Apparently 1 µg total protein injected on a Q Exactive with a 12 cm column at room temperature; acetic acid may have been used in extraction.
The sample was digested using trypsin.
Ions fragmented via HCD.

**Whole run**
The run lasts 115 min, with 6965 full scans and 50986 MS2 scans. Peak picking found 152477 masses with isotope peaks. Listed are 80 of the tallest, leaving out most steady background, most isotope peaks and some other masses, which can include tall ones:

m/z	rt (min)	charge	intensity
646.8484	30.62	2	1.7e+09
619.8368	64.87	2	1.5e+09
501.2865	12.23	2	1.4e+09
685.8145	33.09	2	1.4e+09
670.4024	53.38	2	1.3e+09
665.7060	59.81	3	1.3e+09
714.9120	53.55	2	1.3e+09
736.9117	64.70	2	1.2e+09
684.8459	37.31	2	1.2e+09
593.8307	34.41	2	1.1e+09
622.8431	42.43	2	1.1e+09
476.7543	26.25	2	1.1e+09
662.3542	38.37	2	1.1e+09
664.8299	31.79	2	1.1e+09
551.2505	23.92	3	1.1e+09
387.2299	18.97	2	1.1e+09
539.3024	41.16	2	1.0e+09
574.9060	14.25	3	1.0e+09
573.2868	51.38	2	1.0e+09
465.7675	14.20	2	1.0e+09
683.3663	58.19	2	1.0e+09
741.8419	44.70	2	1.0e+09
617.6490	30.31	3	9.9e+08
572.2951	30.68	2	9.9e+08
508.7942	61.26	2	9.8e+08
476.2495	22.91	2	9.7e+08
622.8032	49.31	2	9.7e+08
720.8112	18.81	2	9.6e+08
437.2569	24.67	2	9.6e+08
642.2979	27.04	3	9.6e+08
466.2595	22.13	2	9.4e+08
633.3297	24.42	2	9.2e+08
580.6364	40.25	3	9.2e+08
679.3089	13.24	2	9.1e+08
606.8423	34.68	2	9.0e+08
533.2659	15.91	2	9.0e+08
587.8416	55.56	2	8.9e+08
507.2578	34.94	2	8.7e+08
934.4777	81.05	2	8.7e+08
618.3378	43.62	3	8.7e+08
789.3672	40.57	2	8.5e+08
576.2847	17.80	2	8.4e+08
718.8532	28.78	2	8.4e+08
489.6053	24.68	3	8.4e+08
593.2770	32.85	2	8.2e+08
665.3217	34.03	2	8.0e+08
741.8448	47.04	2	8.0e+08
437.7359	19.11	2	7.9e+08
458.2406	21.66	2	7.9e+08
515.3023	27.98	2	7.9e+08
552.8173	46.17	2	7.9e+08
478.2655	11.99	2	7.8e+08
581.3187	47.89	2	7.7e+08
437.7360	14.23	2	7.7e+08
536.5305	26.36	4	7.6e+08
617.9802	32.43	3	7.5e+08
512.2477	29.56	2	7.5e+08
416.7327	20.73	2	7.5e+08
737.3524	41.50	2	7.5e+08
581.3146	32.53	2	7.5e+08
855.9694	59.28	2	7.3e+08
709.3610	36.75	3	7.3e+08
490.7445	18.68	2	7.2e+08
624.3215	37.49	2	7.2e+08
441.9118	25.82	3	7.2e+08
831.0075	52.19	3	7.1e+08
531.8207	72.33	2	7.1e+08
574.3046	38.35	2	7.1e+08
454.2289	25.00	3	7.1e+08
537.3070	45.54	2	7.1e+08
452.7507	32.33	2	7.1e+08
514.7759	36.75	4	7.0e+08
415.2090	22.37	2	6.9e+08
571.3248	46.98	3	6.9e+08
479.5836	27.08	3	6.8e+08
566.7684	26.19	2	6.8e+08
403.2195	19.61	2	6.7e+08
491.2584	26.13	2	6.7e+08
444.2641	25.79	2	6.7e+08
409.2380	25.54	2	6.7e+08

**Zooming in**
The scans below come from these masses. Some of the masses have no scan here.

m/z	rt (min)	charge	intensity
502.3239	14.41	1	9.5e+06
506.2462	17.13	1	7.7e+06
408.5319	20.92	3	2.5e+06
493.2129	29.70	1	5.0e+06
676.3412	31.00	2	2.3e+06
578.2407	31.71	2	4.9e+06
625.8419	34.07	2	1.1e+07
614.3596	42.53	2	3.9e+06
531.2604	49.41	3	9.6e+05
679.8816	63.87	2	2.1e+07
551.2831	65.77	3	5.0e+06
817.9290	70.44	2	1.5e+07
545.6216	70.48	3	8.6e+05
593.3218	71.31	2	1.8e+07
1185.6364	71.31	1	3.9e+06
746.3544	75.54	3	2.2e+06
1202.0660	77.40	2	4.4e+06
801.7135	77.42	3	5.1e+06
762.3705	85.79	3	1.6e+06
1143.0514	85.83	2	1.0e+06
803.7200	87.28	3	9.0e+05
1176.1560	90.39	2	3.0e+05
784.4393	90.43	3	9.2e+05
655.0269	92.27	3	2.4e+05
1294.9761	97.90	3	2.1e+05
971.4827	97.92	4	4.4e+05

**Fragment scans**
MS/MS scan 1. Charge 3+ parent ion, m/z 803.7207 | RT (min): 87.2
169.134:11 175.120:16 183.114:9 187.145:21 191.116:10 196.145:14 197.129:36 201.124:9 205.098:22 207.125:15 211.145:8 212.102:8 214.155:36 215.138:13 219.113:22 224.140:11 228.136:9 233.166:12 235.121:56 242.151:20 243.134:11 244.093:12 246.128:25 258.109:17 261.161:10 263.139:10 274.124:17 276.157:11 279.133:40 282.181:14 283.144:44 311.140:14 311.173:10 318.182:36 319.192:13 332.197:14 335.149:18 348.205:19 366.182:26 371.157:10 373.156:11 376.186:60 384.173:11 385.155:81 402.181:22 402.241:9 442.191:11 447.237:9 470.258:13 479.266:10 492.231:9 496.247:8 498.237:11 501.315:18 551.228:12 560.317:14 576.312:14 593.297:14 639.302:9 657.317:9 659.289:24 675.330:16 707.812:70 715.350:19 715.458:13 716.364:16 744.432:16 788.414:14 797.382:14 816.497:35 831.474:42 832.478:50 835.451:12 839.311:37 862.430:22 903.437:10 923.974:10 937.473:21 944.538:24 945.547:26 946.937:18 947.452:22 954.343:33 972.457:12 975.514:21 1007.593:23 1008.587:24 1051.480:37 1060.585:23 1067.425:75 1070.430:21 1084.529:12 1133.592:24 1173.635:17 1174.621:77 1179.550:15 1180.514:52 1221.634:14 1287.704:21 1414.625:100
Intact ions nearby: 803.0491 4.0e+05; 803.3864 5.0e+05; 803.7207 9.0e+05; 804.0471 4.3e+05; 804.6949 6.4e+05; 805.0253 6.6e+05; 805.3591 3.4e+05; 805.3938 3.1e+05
Match: QLC[+57.0215]IFAFLPHILDC[+57.0215]QSEC[+57.0215]R with an M+2 precursor (high)
Fragment assignments: y1 at 175.12, y2 at 335.15, y4 at 551.23, y6 at 839.31, y7 at 954.34, y8 at 1067.43, y9 at 1180.51, y10++ at 659.29, y11 at 1414.63, y11++ at 707.81, y15++ at 946.94, b2 at 242.15, b3 at 402.18, b2-H2O at 224.14, b3-H2O at 384.17, b3-NH3 at 385.16, b4-NH3 at 498.24, b7-H2O at 862.43, b8-H2O at 975.51, a2 at 214.16, precursor-NH3+++ at 797.38, int(IFA) at 332.20, int(LPH) at 348.21, int(FAF) at 366.18, int(IFAF) at 479.27, int(C[+57.0215]IFA) at 492.23, int(PHILD) at 576.31

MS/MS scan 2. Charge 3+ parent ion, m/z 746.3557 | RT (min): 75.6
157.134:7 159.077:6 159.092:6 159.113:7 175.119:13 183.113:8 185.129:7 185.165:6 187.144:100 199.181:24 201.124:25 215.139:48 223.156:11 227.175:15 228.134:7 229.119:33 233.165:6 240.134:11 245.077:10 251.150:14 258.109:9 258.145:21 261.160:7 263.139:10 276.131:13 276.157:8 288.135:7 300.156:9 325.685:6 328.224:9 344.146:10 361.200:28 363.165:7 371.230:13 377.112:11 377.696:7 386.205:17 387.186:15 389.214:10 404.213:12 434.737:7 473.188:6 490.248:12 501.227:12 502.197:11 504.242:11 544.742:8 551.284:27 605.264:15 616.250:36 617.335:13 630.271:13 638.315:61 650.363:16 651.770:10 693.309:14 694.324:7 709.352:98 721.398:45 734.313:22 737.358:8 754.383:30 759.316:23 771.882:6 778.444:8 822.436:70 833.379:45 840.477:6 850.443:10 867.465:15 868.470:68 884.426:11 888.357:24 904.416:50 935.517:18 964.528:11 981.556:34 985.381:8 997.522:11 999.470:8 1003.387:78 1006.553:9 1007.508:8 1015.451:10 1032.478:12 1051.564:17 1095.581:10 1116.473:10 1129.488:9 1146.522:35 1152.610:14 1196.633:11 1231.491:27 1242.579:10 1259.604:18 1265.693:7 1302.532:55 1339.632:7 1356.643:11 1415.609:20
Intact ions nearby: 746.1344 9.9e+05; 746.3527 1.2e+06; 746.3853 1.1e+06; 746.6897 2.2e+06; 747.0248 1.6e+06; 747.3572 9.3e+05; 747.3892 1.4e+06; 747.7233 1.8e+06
Match: KGEADEEEDLDALLASFQEK (high)
Fragment assignments: y2 at 276.16, y3 at 404.21, y4 at 551.28, y5 at 638.32, y6 at 709.35, y7 at 822.44, y8 at 935.52, y9 at 1006.55, b4 at 386.21, b5 at 501.23, b6 at 630.27, b7 at 759.32, b8 at 888.36, b9 at 1003.39, b9++ at 502.20, b10 at 1116.47, b11 at 1231.49, b11++ at 616.25, b12 at 1302.53, b12++ at 651.77, b13 at 1415.61, y2-H2O at 258.15, y3-NH3 at 387.19, b9-H2O at 985.38, int(GEA) at 258.11, int(LDA) at 300.16, int(DLD) at 344.15, int(SFQ) at 363.17, int(EDLD) at 473.19
Likely also present: TLLIVSHDQGFLDSVC[+57.0215]TDIIHLDNQK (4+, m/z 746.13): b2 at 215.14, b3 at 328.22, y3 at 389.21, y4 at 504.24, y6 at 754.38, y7 at 867.47, y9 at 1095.58, y10 at 1196.63

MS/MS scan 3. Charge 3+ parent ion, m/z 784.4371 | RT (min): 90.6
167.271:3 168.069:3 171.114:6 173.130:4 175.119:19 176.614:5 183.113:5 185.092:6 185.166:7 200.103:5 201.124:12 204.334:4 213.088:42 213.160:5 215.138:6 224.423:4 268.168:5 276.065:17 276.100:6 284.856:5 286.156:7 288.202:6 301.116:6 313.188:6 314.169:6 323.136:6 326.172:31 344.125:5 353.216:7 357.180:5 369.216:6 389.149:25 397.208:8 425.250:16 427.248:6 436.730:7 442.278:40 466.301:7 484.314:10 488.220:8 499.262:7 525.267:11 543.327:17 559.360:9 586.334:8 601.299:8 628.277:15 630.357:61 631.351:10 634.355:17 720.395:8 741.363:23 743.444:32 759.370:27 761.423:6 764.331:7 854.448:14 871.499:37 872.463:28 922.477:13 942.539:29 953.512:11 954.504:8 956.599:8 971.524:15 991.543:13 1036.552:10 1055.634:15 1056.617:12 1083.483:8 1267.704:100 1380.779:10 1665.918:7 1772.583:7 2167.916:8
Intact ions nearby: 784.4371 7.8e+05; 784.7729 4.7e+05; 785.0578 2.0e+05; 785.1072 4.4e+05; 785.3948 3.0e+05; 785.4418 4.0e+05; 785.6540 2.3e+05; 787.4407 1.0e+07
Match: C[+57.0215]DIVGTLIVIPDIAQLSTPGLR (high)
Fragment assignments: y1 at 175.12, y2 at 288.20, y4 at 442.28, y5 at 543.33, y6 at 630.36, y7 at 743.44, y8 at 871.50, y9 at 942.54, y12 at 1267.70, y12++ at 634.36, y13 at 1380.78, b2 at 276.07, b3 at 389.15, b4 at 488.22, b7 at 759.37, b8 at 872.46, b9 at 971.52, y4-NH3 at 425.25, y8-H2O++ at 427.25, b6-H2O at 628.28, b7-H2O at 741.36, b8-H2O at 854.45, b9-H2O at 953.51, int(GL) at 171.11, int(LS-CO) at 173.13, int(LS-H2O) at 183.11, int(PD-CO) at 185.09, int(IV-CO) at 185.17, int(AQ) at 200.10, int(LS) at 201.12, int(PD) at 213.09, int(IV) at 213.16, int(TL) at 215.14, int(PGL) at 268.17, int(IAQ) at 313.19, int(IPD) at 326.17, int(TPGL) at 369.22, int(PDIA) at 397.21, int(PDIAQ) at 525.27

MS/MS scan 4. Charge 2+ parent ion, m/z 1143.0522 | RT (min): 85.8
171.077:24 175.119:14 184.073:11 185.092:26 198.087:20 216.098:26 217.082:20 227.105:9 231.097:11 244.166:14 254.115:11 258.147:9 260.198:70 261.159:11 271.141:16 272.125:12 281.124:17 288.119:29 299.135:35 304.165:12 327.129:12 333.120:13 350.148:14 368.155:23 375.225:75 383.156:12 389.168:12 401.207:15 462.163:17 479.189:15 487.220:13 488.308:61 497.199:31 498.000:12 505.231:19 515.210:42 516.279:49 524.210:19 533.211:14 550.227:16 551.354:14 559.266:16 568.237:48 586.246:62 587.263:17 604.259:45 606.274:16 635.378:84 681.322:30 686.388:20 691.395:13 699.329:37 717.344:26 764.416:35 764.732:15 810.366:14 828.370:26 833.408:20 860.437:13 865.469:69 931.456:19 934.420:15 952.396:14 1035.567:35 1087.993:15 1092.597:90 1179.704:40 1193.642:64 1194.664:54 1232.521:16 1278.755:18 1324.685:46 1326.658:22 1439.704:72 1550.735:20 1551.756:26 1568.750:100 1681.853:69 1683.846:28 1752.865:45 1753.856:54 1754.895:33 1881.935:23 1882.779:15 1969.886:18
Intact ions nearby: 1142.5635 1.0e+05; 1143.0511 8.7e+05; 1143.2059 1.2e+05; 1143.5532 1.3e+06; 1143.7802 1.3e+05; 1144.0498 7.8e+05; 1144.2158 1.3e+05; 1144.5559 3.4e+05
Match: GGTTSEALEDMTGGLTEFIDLK (high)
Fragment assignments: y2 at 260.20, y3 at 375.23, y4 at 488.31, y5 at 635.38, y6 at 764.42, y7 at 865.47, y9 at 1035.57, y10 at 1092.60, y11 at 1193.64, y12 at 1324.69, y13 at 1439.70, y14 at 1568.75, y15 at 1681.85, y16 at 1752.87, y17 at 1881.94, b3 at 216.10, b7 at 604.26, b8 at 717.34, y14-H2O at 1550.74, b3-H2O at 198.09, b4-H2O at 299.14, b6-H2O at 515.21, b7-H2O at 586.25, b8-H2O at 699.33, b9-H2O at 828.37, b13-H2O at 1232.52, int(SE) at 217.08, int(TE) at 231.10, int(FI) at 261.16, int(SEA) at 288.12, int(TSEA) at 389.17, int(SEAL) at 401.21, int(EFID) at 505.23, y16 M+1 at 1753.86

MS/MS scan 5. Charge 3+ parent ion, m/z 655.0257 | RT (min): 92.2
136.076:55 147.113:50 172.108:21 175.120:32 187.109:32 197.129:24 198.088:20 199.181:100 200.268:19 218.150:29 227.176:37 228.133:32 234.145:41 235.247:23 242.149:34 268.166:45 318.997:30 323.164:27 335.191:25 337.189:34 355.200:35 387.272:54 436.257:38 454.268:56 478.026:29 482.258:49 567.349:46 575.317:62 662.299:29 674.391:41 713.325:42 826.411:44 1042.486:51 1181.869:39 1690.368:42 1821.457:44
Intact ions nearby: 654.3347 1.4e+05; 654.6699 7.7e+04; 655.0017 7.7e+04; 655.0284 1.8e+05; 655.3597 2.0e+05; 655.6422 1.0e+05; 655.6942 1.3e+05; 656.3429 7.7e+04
Match: LLPGLSVIQSELC[+57.0215]AFTSK (fairly high)
Fragment assignments: y1 at 147.11, y2 at 234.15, y3 at 335.19, y4 at 482.26, y6 at 713.33, y7 at 826.41, y9 at 1042.49, b2 at 227.18, a2 at 199.18, int(LPG) at 268.17, int(PGLS) at 355.20, int(PGLSV) at 454.27, int(PGLSVI) at 567.35

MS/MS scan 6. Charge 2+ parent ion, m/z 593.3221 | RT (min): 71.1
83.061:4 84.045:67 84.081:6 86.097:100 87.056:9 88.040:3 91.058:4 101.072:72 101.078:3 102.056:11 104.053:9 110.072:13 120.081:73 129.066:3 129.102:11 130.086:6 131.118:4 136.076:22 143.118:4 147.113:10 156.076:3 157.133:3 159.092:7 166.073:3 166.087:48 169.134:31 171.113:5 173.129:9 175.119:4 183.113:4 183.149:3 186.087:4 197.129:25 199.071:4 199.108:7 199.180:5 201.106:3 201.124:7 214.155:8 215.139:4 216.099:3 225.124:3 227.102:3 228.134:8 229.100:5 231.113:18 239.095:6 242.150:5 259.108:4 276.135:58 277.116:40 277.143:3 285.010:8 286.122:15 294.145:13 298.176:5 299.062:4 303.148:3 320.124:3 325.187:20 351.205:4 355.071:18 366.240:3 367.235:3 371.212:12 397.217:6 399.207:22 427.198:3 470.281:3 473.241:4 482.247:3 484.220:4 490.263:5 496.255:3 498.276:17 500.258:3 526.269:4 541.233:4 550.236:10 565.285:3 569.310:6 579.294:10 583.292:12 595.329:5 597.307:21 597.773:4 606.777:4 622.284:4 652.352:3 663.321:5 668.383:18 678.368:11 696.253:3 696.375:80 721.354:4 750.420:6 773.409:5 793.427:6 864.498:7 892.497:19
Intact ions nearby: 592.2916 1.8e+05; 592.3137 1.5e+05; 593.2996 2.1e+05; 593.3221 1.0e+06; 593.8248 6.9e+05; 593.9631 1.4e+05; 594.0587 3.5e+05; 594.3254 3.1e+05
Match: VPTPMGLPVQF (high)
Fragment assignments: y1 at 166.09, y2 at 294.15, y4 at 490.26, b2 at 197.13, b3 at 298.18, b5 at 526.27, b6 at 583.29, b7 at 696.38, b8 at 793.43, b9 at 892.50, y2-H2O at 276.14, y2-NH3 at 277.12, y4-NH3 at 473.24, b6-H2O at 565.29, b7-H2O at 678.37, a2 at 169.13, a5 at 498.28, a7 at 668.38, a9 at 864.50, int(GL-CO) at 143.12, int(GL) at 171.11, int(PT) at 199.11, int(PM-CO) at 201.11, int(VQ) at 228.13, int(PM) at 229.10, int(PMG) at 286.12, int(PVQ) at 325.19, int(GLPV) at 367.24, int(PMGL) at 399.21, int(PTPM) at 427.20, int(PTPMG) at 484.22, int(PMGLPV) at 595.33, int(PTPMGL) at 597.31, Imm-Q-NH3 at 84.05, Imm-L/I at 86.10, Imm-Q at 101.07, Imm-M at 104.05, Imm-F at 120.08

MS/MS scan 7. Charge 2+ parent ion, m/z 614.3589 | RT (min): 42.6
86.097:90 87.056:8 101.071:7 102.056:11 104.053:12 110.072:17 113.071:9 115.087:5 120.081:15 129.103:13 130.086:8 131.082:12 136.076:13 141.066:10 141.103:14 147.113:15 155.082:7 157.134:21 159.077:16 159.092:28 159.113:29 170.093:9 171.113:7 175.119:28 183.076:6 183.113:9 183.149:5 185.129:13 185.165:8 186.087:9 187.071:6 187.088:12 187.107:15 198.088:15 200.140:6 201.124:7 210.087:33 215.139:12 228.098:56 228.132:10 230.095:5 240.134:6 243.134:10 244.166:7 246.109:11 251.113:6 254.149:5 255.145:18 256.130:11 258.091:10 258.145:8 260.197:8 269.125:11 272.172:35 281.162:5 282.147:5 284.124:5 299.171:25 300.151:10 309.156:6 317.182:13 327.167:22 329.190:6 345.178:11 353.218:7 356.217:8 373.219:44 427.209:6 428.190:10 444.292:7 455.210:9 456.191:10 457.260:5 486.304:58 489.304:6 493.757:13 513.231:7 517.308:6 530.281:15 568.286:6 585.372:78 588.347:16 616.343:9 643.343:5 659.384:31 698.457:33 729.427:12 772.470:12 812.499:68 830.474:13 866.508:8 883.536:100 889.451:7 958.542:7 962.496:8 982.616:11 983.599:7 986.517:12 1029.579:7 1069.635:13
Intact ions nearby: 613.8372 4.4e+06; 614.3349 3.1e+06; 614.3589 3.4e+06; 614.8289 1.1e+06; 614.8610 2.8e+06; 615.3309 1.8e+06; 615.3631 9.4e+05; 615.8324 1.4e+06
Match: ASSVANLVLTPR (high)
Fragment assignments: y1 at 175.12, y2 at 272.17, y3 at 373.22, y4 at 486.30, y5 at 585.37, y6 at 698.46, y7 at 812.50, y8 at 883.54, y10 at 1069.64, b2 at 159.08, b3 at 246.11, b4 at 345.18, b7 at 643.34, y2-NH3 at 255.15, y8-NH3 at 866.51, b2-H2O at 141.07, b3-H2O at 228.10, b4-H2O at 327.17, b6-NH3 at 513.23, a2 at 131.08, a4 at 317.18, int(SV-CO) at 159.11, int(VA) at 171.11, int(AN) at 186.09, int(SV) at 187.11, int(LT) at 215.14, int(SVA-H2O) at 240.13, int(SVA) at 258.15, int(ANL) at 299.17, Imm-L/I at 86.10, Imm-N at 87.06

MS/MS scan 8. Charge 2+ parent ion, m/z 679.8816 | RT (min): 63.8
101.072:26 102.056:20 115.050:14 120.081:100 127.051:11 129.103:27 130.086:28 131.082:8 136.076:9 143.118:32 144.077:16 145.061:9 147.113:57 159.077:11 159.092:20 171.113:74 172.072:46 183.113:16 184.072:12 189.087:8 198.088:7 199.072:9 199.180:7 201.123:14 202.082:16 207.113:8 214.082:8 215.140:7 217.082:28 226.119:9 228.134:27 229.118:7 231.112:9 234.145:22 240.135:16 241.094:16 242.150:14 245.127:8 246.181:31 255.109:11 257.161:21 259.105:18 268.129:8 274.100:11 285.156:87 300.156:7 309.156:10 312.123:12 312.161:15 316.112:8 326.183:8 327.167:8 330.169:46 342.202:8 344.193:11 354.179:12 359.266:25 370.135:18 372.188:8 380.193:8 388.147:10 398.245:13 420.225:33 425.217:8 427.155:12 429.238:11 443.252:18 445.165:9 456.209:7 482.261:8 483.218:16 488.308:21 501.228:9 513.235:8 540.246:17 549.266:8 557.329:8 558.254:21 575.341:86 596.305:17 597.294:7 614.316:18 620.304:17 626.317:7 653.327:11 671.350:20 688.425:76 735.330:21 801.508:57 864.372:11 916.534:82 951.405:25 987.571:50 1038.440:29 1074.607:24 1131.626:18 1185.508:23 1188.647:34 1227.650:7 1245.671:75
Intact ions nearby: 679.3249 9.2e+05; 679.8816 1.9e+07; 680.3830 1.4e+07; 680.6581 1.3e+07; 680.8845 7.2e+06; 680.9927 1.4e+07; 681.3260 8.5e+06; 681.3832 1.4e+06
Match: LGGGSADLLSELVK (high)
Fragment assignments: y1 at 147.11, y2 at 246.18, y3 at 359.27, y4 at 488.31, y5 at 575.34, y6 at 688.43, y7 at 801.51, y8 at 916.53, y9 at 987.57, y10 at 1074.61, y11 at 1131.63, y12 at 1188.65, y13 at 1245.67, b2 at 171.11, b3 at 228.13, b4 at 285.16, b5 at 372.19, b7 at 558.25, y1-H2O at 129.10, y1-NH3 at 130.09, y5-H2O at 557.33, y13-H2O at 1227.65, b5-H2O at 354.18, b6-H2O at 425.22, b7-H2O at 540.25, b8-H2O at 653.33, a2 at 143.12, a4 at 257.16, a5 at 344.19, int(GG) at 115.05, int(GS-H2O) at 127.05, int(SA-CO) at 131.08, int(GS) at 145.06, int(SA) at 159.08, int(GGG) at 172.07, int(LS-H2O) at 183.11, int(GGS-H2O) at 184.07, int(SE-CO) at 189.09, int(SE-H2O) at 199.07, int(LS) at 201.12, int(GGS) at 202.08, int(SE) at 217.08, int(DL) at 229.12, int(GGGS) at 259.11, int(ADL) at 300.16, int(LSE) at 330.17, int(DLL) at 342.20, int(DLLS) at 429.24, int(LLSE) at 443.25, Imm-E at 102.06

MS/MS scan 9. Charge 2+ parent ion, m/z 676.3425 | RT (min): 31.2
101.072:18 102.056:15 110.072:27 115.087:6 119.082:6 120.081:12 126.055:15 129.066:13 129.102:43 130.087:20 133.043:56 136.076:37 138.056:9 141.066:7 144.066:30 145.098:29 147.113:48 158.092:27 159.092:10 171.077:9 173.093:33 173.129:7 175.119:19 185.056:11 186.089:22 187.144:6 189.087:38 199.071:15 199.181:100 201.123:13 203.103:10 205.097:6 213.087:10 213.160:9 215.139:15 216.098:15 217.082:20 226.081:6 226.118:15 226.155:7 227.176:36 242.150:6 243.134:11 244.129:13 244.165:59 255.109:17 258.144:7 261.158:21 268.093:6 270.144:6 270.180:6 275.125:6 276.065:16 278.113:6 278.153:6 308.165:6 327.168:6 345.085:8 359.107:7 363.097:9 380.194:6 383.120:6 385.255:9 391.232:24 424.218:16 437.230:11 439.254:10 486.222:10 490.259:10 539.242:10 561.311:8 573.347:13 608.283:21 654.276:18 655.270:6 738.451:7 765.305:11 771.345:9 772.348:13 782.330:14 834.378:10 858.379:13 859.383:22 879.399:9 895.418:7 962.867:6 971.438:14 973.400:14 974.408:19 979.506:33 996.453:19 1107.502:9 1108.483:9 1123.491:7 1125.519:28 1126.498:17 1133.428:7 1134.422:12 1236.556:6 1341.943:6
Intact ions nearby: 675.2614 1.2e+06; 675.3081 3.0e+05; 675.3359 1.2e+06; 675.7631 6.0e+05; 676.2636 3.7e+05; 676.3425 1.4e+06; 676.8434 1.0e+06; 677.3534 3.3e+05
Match: IIETIQDDYNK (high)
Fragment assignments: y1 at 147.11, y2 at 261.16, y3 at 424.22, y4 at 539.24, y5 at 654.28, y6 at 782.33, y7 at 895.42, y8 at 996.45, y9 at 1125.52, b2 at 227.18, y1-H2O at 129.10, y1-NH3 at 130.09, y2-NH3 at 244.13, y6-NH3 at 765.31, y9-H2O at 1107.50, y9-NH3 at 1108.48, b4-H2O at 439.25, a2 at 199.18, Imm-Q at 101.07, Imm-E at 102.06, Imm-Y at 136.08

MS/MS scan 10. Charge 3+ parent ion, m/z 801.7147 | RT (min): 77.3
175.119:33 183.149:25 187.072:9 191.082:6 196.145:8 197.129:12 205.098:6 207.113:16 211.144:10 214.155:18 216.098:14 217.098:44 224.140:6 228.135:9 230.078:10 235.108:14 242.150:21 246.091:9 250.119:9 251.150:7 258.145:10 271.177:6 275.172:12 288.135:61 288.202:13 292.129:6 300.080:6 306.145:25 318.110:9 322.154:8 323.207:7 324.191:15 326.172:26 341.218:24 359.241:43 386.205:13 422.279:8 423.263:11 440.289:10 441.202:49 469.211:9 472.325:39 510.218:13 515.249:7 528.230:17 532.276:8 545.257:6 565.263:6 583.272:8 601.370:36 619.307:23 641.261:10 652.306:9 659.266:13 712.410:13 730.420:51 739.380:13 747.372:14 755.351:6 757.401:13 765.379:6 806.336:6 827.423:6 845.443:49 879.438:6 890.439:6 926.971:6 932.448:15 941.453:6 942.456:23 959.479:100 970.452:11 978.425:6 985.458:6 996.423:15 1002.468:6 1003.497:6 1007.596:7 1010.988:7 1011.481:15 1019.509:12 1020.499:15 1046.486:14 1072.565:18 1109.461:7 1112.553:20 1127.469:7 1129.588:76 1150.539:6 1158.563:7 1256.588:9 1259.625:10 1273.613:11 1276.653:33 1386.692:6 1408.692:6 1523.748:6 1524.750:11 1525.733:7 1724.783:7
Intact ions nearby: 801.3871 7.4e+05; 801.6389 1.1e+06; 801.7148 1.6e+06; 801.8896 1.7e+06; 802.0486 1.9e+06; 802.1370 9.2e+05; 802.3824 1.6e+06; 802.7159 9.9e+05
Match: FSAYPIDDSMFGLNDEEIALR (high)
Fragment assignments: y1 at 175.12, y2 at 288.20, y3 at 359.24, y4 at 472.33, y5 at 601.37, y6 at 730.42, y7 at 845.44, y8 at 959.48, y9 at 1072.57, y10 at 1129.59, y11 at 1276.65, y15 at 1724.78, b2 at 235.11, b3 at 306.15, b4 at 469.21, b9 at 996.42, b10 at 1127.47, y2-NH3 at 271.18, y6-H2O at 712.41, y7-H2O at 827.42, y8-NH3 at 942.46, y10-NH3 at 1112.55, y11-NH3 at 1259.63, b2-H2O at 217.10, b3-H2O at 288.14, b9-H2O at 978.43, b10-H2O at 1109.46, a2 at 207.11, int(PI-CO) at 183.15, int(FG) at 205.10, int(PI) at 211.14, int(LN) at 228.14, int(ND) at 230.08, int(PID) at 326.17, int(PIDD) at 441.20, int(PIDDS) at 528.23

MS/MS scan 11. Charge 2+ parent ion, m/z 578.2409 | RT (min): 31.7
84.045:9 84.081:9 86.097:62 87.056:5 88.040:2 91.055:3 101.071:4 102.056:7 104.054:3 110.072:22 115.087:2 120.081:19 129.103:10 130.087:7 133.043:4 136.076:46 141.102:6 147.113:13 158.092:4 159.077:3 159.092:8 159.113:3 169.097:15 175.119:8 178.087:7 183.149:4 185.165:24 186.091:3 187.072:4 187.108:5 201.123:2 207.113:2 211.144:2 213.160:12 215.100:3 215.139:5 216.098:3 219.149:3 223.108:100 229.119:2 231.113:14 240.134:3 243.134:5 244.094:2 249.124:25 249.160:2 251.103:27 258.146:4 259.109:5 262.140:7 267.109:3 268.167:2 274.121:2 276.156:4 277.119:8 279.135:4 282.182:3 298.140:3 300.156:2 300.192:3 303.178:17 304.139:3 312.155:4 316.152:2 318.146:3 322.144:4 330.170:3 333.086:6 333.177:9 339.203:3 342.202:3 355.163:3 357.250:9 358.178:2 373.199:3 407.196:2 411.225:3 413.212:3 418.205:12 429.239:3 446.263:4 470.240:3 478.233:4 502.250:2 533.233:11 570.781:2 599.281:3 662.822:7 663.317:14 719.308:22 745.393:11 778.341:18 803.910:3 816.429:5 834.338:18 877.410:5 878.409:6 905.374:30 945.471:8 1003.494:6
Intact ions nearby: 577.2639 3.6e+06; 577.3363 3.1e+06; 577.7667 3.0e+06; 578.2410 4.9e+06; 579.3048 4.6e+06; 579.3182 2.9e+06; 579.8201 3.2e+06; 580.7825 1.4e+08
Match: SYADWDDAGR (high)
Fragment assignments: y1 at 175.12, y3 at 303.18, y4 at 418.21, y5 at 533.23, y6 at 719.31, y7 at 834.34, y8 at 905.37, b2 at 251.10, b3 at 322.14, y1-NH3 at 158.09, a2 at 223.11, int(DAG) at 244.09, Imm-D at 88.04, Imm-Y at 136.08, Imm-W at 159.09

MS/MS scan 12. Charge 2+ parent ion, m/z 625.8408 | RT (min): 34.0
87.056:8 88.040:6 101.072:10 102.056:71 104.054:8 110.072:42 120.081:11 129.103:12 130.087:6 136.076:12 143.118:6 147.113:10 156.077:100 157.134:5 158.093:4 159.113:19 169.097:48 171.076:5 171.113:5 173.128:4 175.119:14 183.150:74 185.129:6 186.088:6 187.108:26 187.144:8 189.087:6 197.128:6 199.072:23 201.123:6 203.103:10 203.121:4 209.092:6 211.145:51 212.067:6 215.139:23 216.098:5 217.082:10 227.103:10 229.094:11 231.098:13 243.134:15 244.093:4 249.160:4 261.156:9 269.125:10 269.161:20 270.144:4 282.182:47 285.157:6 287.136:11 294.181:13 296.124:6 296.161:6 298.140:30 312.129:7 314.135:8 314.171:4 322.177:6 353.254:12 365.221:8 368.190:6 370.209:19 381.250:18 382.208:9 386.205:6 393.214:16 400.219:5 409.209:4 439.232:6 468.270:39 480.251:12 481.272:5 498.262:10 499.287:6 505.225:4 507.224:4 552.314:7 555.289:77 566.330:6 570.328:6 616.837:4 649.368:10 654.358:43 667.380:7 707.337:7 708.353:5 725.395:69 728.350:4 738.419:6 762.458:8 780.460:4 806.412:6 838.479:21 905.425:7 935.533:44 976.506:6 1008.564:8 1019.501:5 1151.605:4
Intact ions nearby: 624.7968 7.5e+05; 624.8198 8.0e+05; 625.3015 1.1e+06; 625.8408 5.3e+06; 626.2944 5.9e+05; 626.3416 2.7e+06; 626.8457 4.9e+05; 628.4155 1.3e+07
Match: VSEPLAVGQTIH (high)
Fragment assignments: y1 at 156.08, y2 at 269.16, y3 at 370.21, y5 at 555.29, y6 at 654.36, y7 at 725.40, y8 at 838.48, y9 at 935.53, y9++ at 468.27, y11 at 1151.61, b2 at 187.11, b2-H2O at 169.10, b3-H2O at 298.14, a2 at 159.11, precursor-H2O++ at 616.84, int(AV-CO) at 143.12, int(LA-CO) at 157.13, int(GQ-CO) at 158.09, int(AV) at 171.11, int(PL-CO) at 183.15, int(LA) at 185.13, int(GQ) at 186.09, int(TI-CO) at 187.14, int(SE-CO) at 189.09, int(TI-H2O) at 197.13, int(SE-H2O) at 199.07, int(EP-H2O) at 209.09, int(PL) at 211.15, int(TI) at 215.14, int(SE) at 217.08, int(EP) at 227.10, int(GQT-H2O) at 269.13, int(PLA) at 282.18, int(VGQ) at 285.16, int(GQT) at 287.14, int(SEP-H2O) at 296.12, int(SEP) at 314.14, int(PLAV) at 381.25, int(VGQT) at 386.21, int(GQTI) at 400.22, int(PLAVGQ) at 566.33, Imm-Q at 101.07, Imm-E at 102.06, Imm-H at 110.07

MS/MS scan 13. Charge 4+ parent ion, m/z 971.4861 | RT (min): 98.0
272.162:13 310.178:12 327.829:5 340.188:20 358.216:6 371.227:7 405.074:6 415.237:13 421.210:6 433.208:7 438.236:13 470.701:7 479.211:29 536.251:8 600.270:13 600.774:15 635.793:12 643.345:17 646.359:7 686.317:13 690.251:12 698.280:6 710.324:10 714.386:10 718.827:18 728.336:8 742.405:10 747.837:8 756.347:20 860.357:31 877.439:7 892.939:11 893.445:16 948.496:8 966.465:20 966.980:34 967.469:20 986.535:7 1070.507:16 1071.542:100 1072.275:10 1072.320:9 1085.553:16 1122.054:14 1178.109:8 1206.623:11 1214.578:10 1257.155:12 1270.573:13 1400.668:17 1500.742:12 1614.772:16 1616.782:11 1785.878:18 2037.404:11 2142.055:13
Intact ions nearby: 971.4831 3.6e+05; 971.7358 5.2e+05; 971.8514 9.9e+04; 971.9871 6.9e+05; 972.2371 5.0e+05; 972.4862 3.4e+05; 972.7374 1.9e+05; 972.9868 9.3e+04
Match: VATC[+57.0215]ANQDPLEATTGLVPLFGIDVWEHAYYLQYK (fairly high)
Fragment assignments: y2 at 310.18, y3 at 438.24, y5 at 714.39, y6 at 877.44, y7 at 948.50, y8 at 1085.55, y9 at 1214.58, y10 at 1400.67, y12 at 1614.77, y14++ at 892.94, y15++ at 966.47, y17 at 2142.06, y17++ at 1071.54, b3 at 272.16, b8 at 860.36, b10 at 1070.51, b12 at 1270.57, y3-NH3 at 421.21, precursor-H2O++++ at 966.98, int(PLE) at 340.19, int(PLF) at 358.22, int(TGLV) at 371.23, int(PLFG) at 415.24, int(FGID) at 433.21, int(PLFGID) at 643.35, y14++ M+1 at 893.45

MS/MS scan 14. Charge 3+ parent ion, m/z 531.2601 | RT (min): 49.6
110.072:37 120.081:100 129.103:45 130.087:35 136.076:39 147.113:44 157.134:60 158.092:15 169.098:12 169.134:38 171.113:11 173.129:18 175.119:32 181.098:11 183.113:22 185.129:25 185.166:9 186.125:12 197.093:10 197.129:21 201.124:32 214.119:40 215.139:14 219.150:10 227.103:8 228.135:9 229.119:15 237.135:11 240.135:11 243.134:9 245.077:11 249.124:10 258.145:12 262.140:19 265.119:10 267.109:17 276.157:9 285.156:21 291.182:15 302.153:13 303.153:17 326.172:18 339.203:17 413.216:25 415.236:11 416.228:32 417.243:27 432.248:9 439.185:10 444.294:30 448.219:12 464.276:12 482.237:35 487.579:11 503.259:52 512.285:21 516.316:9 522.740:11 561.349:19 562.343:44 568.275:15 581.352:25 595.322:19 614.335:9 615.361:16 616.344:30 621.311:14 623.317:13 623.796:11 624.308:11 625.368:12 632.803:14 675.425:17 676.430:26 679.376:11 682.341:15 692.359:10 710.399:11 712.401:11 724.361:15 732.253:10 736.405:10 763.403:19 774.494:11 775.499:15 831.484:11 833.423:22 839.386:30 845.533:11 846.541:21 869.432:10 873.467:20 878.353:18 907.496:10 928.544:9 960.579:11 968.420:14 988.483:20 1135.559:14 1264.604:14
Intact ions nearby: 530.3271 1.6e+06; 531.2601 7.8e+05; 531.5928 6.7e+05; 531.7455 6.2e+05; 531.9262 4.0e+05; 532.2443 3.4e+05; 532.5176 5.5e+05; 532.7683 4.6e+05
Match: no reliable match

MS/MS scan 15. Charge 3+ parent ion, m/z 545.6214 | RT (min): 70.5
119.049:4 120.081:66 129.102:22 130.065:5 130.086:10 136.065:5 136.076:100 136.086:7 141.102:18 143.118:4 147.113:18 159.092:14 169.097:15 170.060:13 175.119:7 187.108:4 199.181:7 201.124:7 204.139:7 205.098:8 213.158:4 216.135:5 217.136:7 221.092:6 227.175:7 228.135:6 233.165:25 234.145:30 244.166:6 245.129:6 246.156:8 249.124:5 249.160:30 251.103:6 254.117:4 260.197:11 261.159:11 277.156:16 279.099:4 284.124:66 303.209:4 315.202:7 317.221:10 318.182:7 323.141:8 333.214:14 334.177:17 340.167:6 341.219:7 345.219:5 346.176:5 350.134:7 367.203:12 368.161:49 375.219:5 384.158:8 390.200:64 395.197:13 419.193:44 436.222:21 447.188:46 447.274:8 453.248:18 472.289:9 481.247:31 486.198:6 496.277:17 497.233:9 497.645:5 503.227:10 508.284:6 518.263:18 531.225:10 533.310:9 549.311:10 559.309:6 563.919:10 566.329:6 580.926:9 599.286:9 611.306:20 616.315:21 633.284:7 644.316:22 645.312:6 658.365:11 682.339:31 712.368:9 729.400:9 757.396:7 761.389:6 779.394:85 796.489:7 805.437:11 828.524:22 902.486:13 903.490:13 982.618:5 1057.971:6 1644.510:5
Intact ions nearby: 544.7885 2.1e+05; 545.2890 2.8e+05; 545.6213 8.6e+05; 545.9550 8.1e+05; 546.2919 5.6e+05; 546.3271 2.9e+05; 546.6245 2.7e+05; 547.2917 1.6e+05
Match: YIFGYLVPADYVSK (high)
Fragment assignments: y1 at 147.11, y2 at 234.15, y3 at 333.21, y4 at 496.28, y5 at 611.31, y6 at 682.34, y7 at 779.39, y7++ at 390.20, b2 at 277.16, b4 at 481.25, b5 at 644.32, b6 at 757.40, y1-H2O at 129.10, y1-NH3 at 130.09, y2-H2O at 216.14, y3-H2O at 315.20, y7-H2O at 761.39, a2 at 249.16, a4 at 453.25, a5 at 616.32, a6 at 729.40, int(PAD) at 284.12, int(IFG) at 318.18, int(GYL) at 334.18, int(ADY) at 350.13, int(FGY) at 368.16, int(PADY) at 447.19, Imm-F at 120.08, Imm-Y at 136.08

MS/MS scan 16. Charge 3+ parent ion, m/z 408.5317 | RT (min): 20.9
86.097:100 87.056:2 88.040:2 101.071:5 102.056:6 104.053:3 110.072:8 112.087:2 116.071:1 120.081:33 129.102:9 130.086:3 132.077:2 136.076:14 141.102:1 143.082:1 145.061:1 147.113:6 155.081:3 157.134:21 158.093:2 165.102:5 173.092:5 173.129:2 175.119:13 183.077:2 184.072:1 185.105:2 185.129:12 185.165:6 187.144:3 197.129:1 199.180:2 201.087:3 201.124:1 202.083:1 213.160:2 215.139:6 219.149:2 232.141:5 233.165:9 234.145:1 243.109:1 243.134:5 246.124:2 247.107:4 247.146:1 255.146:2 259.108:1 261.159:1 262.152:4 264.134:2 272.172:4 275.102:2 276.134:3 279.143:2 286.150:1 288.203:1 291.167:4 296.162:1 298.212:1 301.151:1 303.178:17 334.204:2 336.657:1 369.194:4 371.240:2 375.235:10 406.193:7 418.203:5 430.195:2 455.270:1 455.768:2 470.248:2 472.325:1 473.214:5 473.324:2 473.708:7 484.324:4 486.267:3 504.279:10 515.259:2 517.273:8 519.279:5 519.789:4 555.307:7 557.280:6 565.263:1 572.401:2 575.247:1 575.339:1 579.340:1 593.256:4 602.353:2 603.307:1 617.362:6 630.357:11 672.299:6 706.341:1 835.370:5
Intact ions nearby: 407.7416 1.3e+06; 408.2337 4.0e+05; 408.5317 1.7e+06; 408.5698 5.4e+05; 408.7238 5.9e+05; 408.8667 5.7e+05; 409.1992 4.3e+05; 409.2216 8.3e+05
Match: LFQYDSTHGR (high)
Fragment assignments: y1 at 175.12, y2 at 232.14, y3++ at 185.11, y4 at 470.25, y5 at 557.28, y5++ at 279.14, y6++ at 336.66, y7 at 835.37, b2 at 261.16, y1-NH3 at 158.09, y8-H2O++ at 473.21, y8-NH3++ at 473.71, a2 at 233.17, int(FQ) at 276.13, Imm-L/I at 86.10, Imm-D at 88.04, Imm-Q at 101.07, Imm-H at 110.07, Imm-R-NH3 at 112.09, Imm-F at 120.08, Imm-Y at 136.08

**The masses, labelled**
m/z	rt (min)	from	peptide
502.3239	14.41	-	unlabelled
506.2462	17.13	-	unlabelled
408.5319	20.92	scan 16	LFQYDSTHGR
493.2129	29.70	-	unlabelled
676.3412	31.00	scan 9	IIETIQDDYNK
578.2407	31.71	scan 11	SYADWDDAGR
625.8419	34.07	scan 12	VSEPLAVGQTIH
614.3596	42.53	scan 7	ASSVANLVLTPR
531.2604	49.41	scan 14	unlabelled
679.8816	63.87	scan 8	LGGGSADLLSELVK
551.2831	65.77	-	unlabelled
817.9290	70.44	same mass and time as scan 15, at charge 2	YIFGYLVPADYVSK
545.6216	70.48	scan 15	YIFGYLVPADYVSK
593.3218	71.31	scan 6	VPTPMGLPVQF
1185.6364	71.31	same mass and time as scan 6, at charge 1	VPTPMGLPVQF
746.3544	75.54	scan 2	KGEADEEEDLDALLASFQEK
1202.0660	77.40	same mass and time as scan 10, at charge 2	FSAYPIDDSMFGLNDEEIALR
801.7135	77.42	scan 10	FSAYPIDDSMFGLNDEEIALR
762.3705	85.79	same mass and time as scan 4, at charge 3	GGTTSEALEDMTGGLTEFIDLK
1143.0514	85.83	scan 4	GGTTSEALEDMTGGLTEFIDLK
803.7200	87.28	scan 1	QLC[+57.0215]IFAFLPHILDC[+57.0215]QSEC[+57.0215]R with an M+2 precursor
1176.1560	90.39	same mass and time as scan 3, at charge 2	C[+57.0215]DIVGTLIVIPDIAQLSTPGLR
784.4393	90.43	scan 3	C[+57.0215]DIVGTLIVIPDIAQLSTPGLR
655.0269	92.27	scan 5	LLPGLSVIQSELC[+57.0215]AFTSK
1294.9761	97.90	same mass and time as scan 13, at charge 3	VATC[+57.0215]ANQDPLEATTGLVPLFGIDVWEHAYYLQYK
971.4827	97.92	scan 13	VATC[+57.0215]ANQDPLEATTGLVPLFGIDVWEHAYYLQYK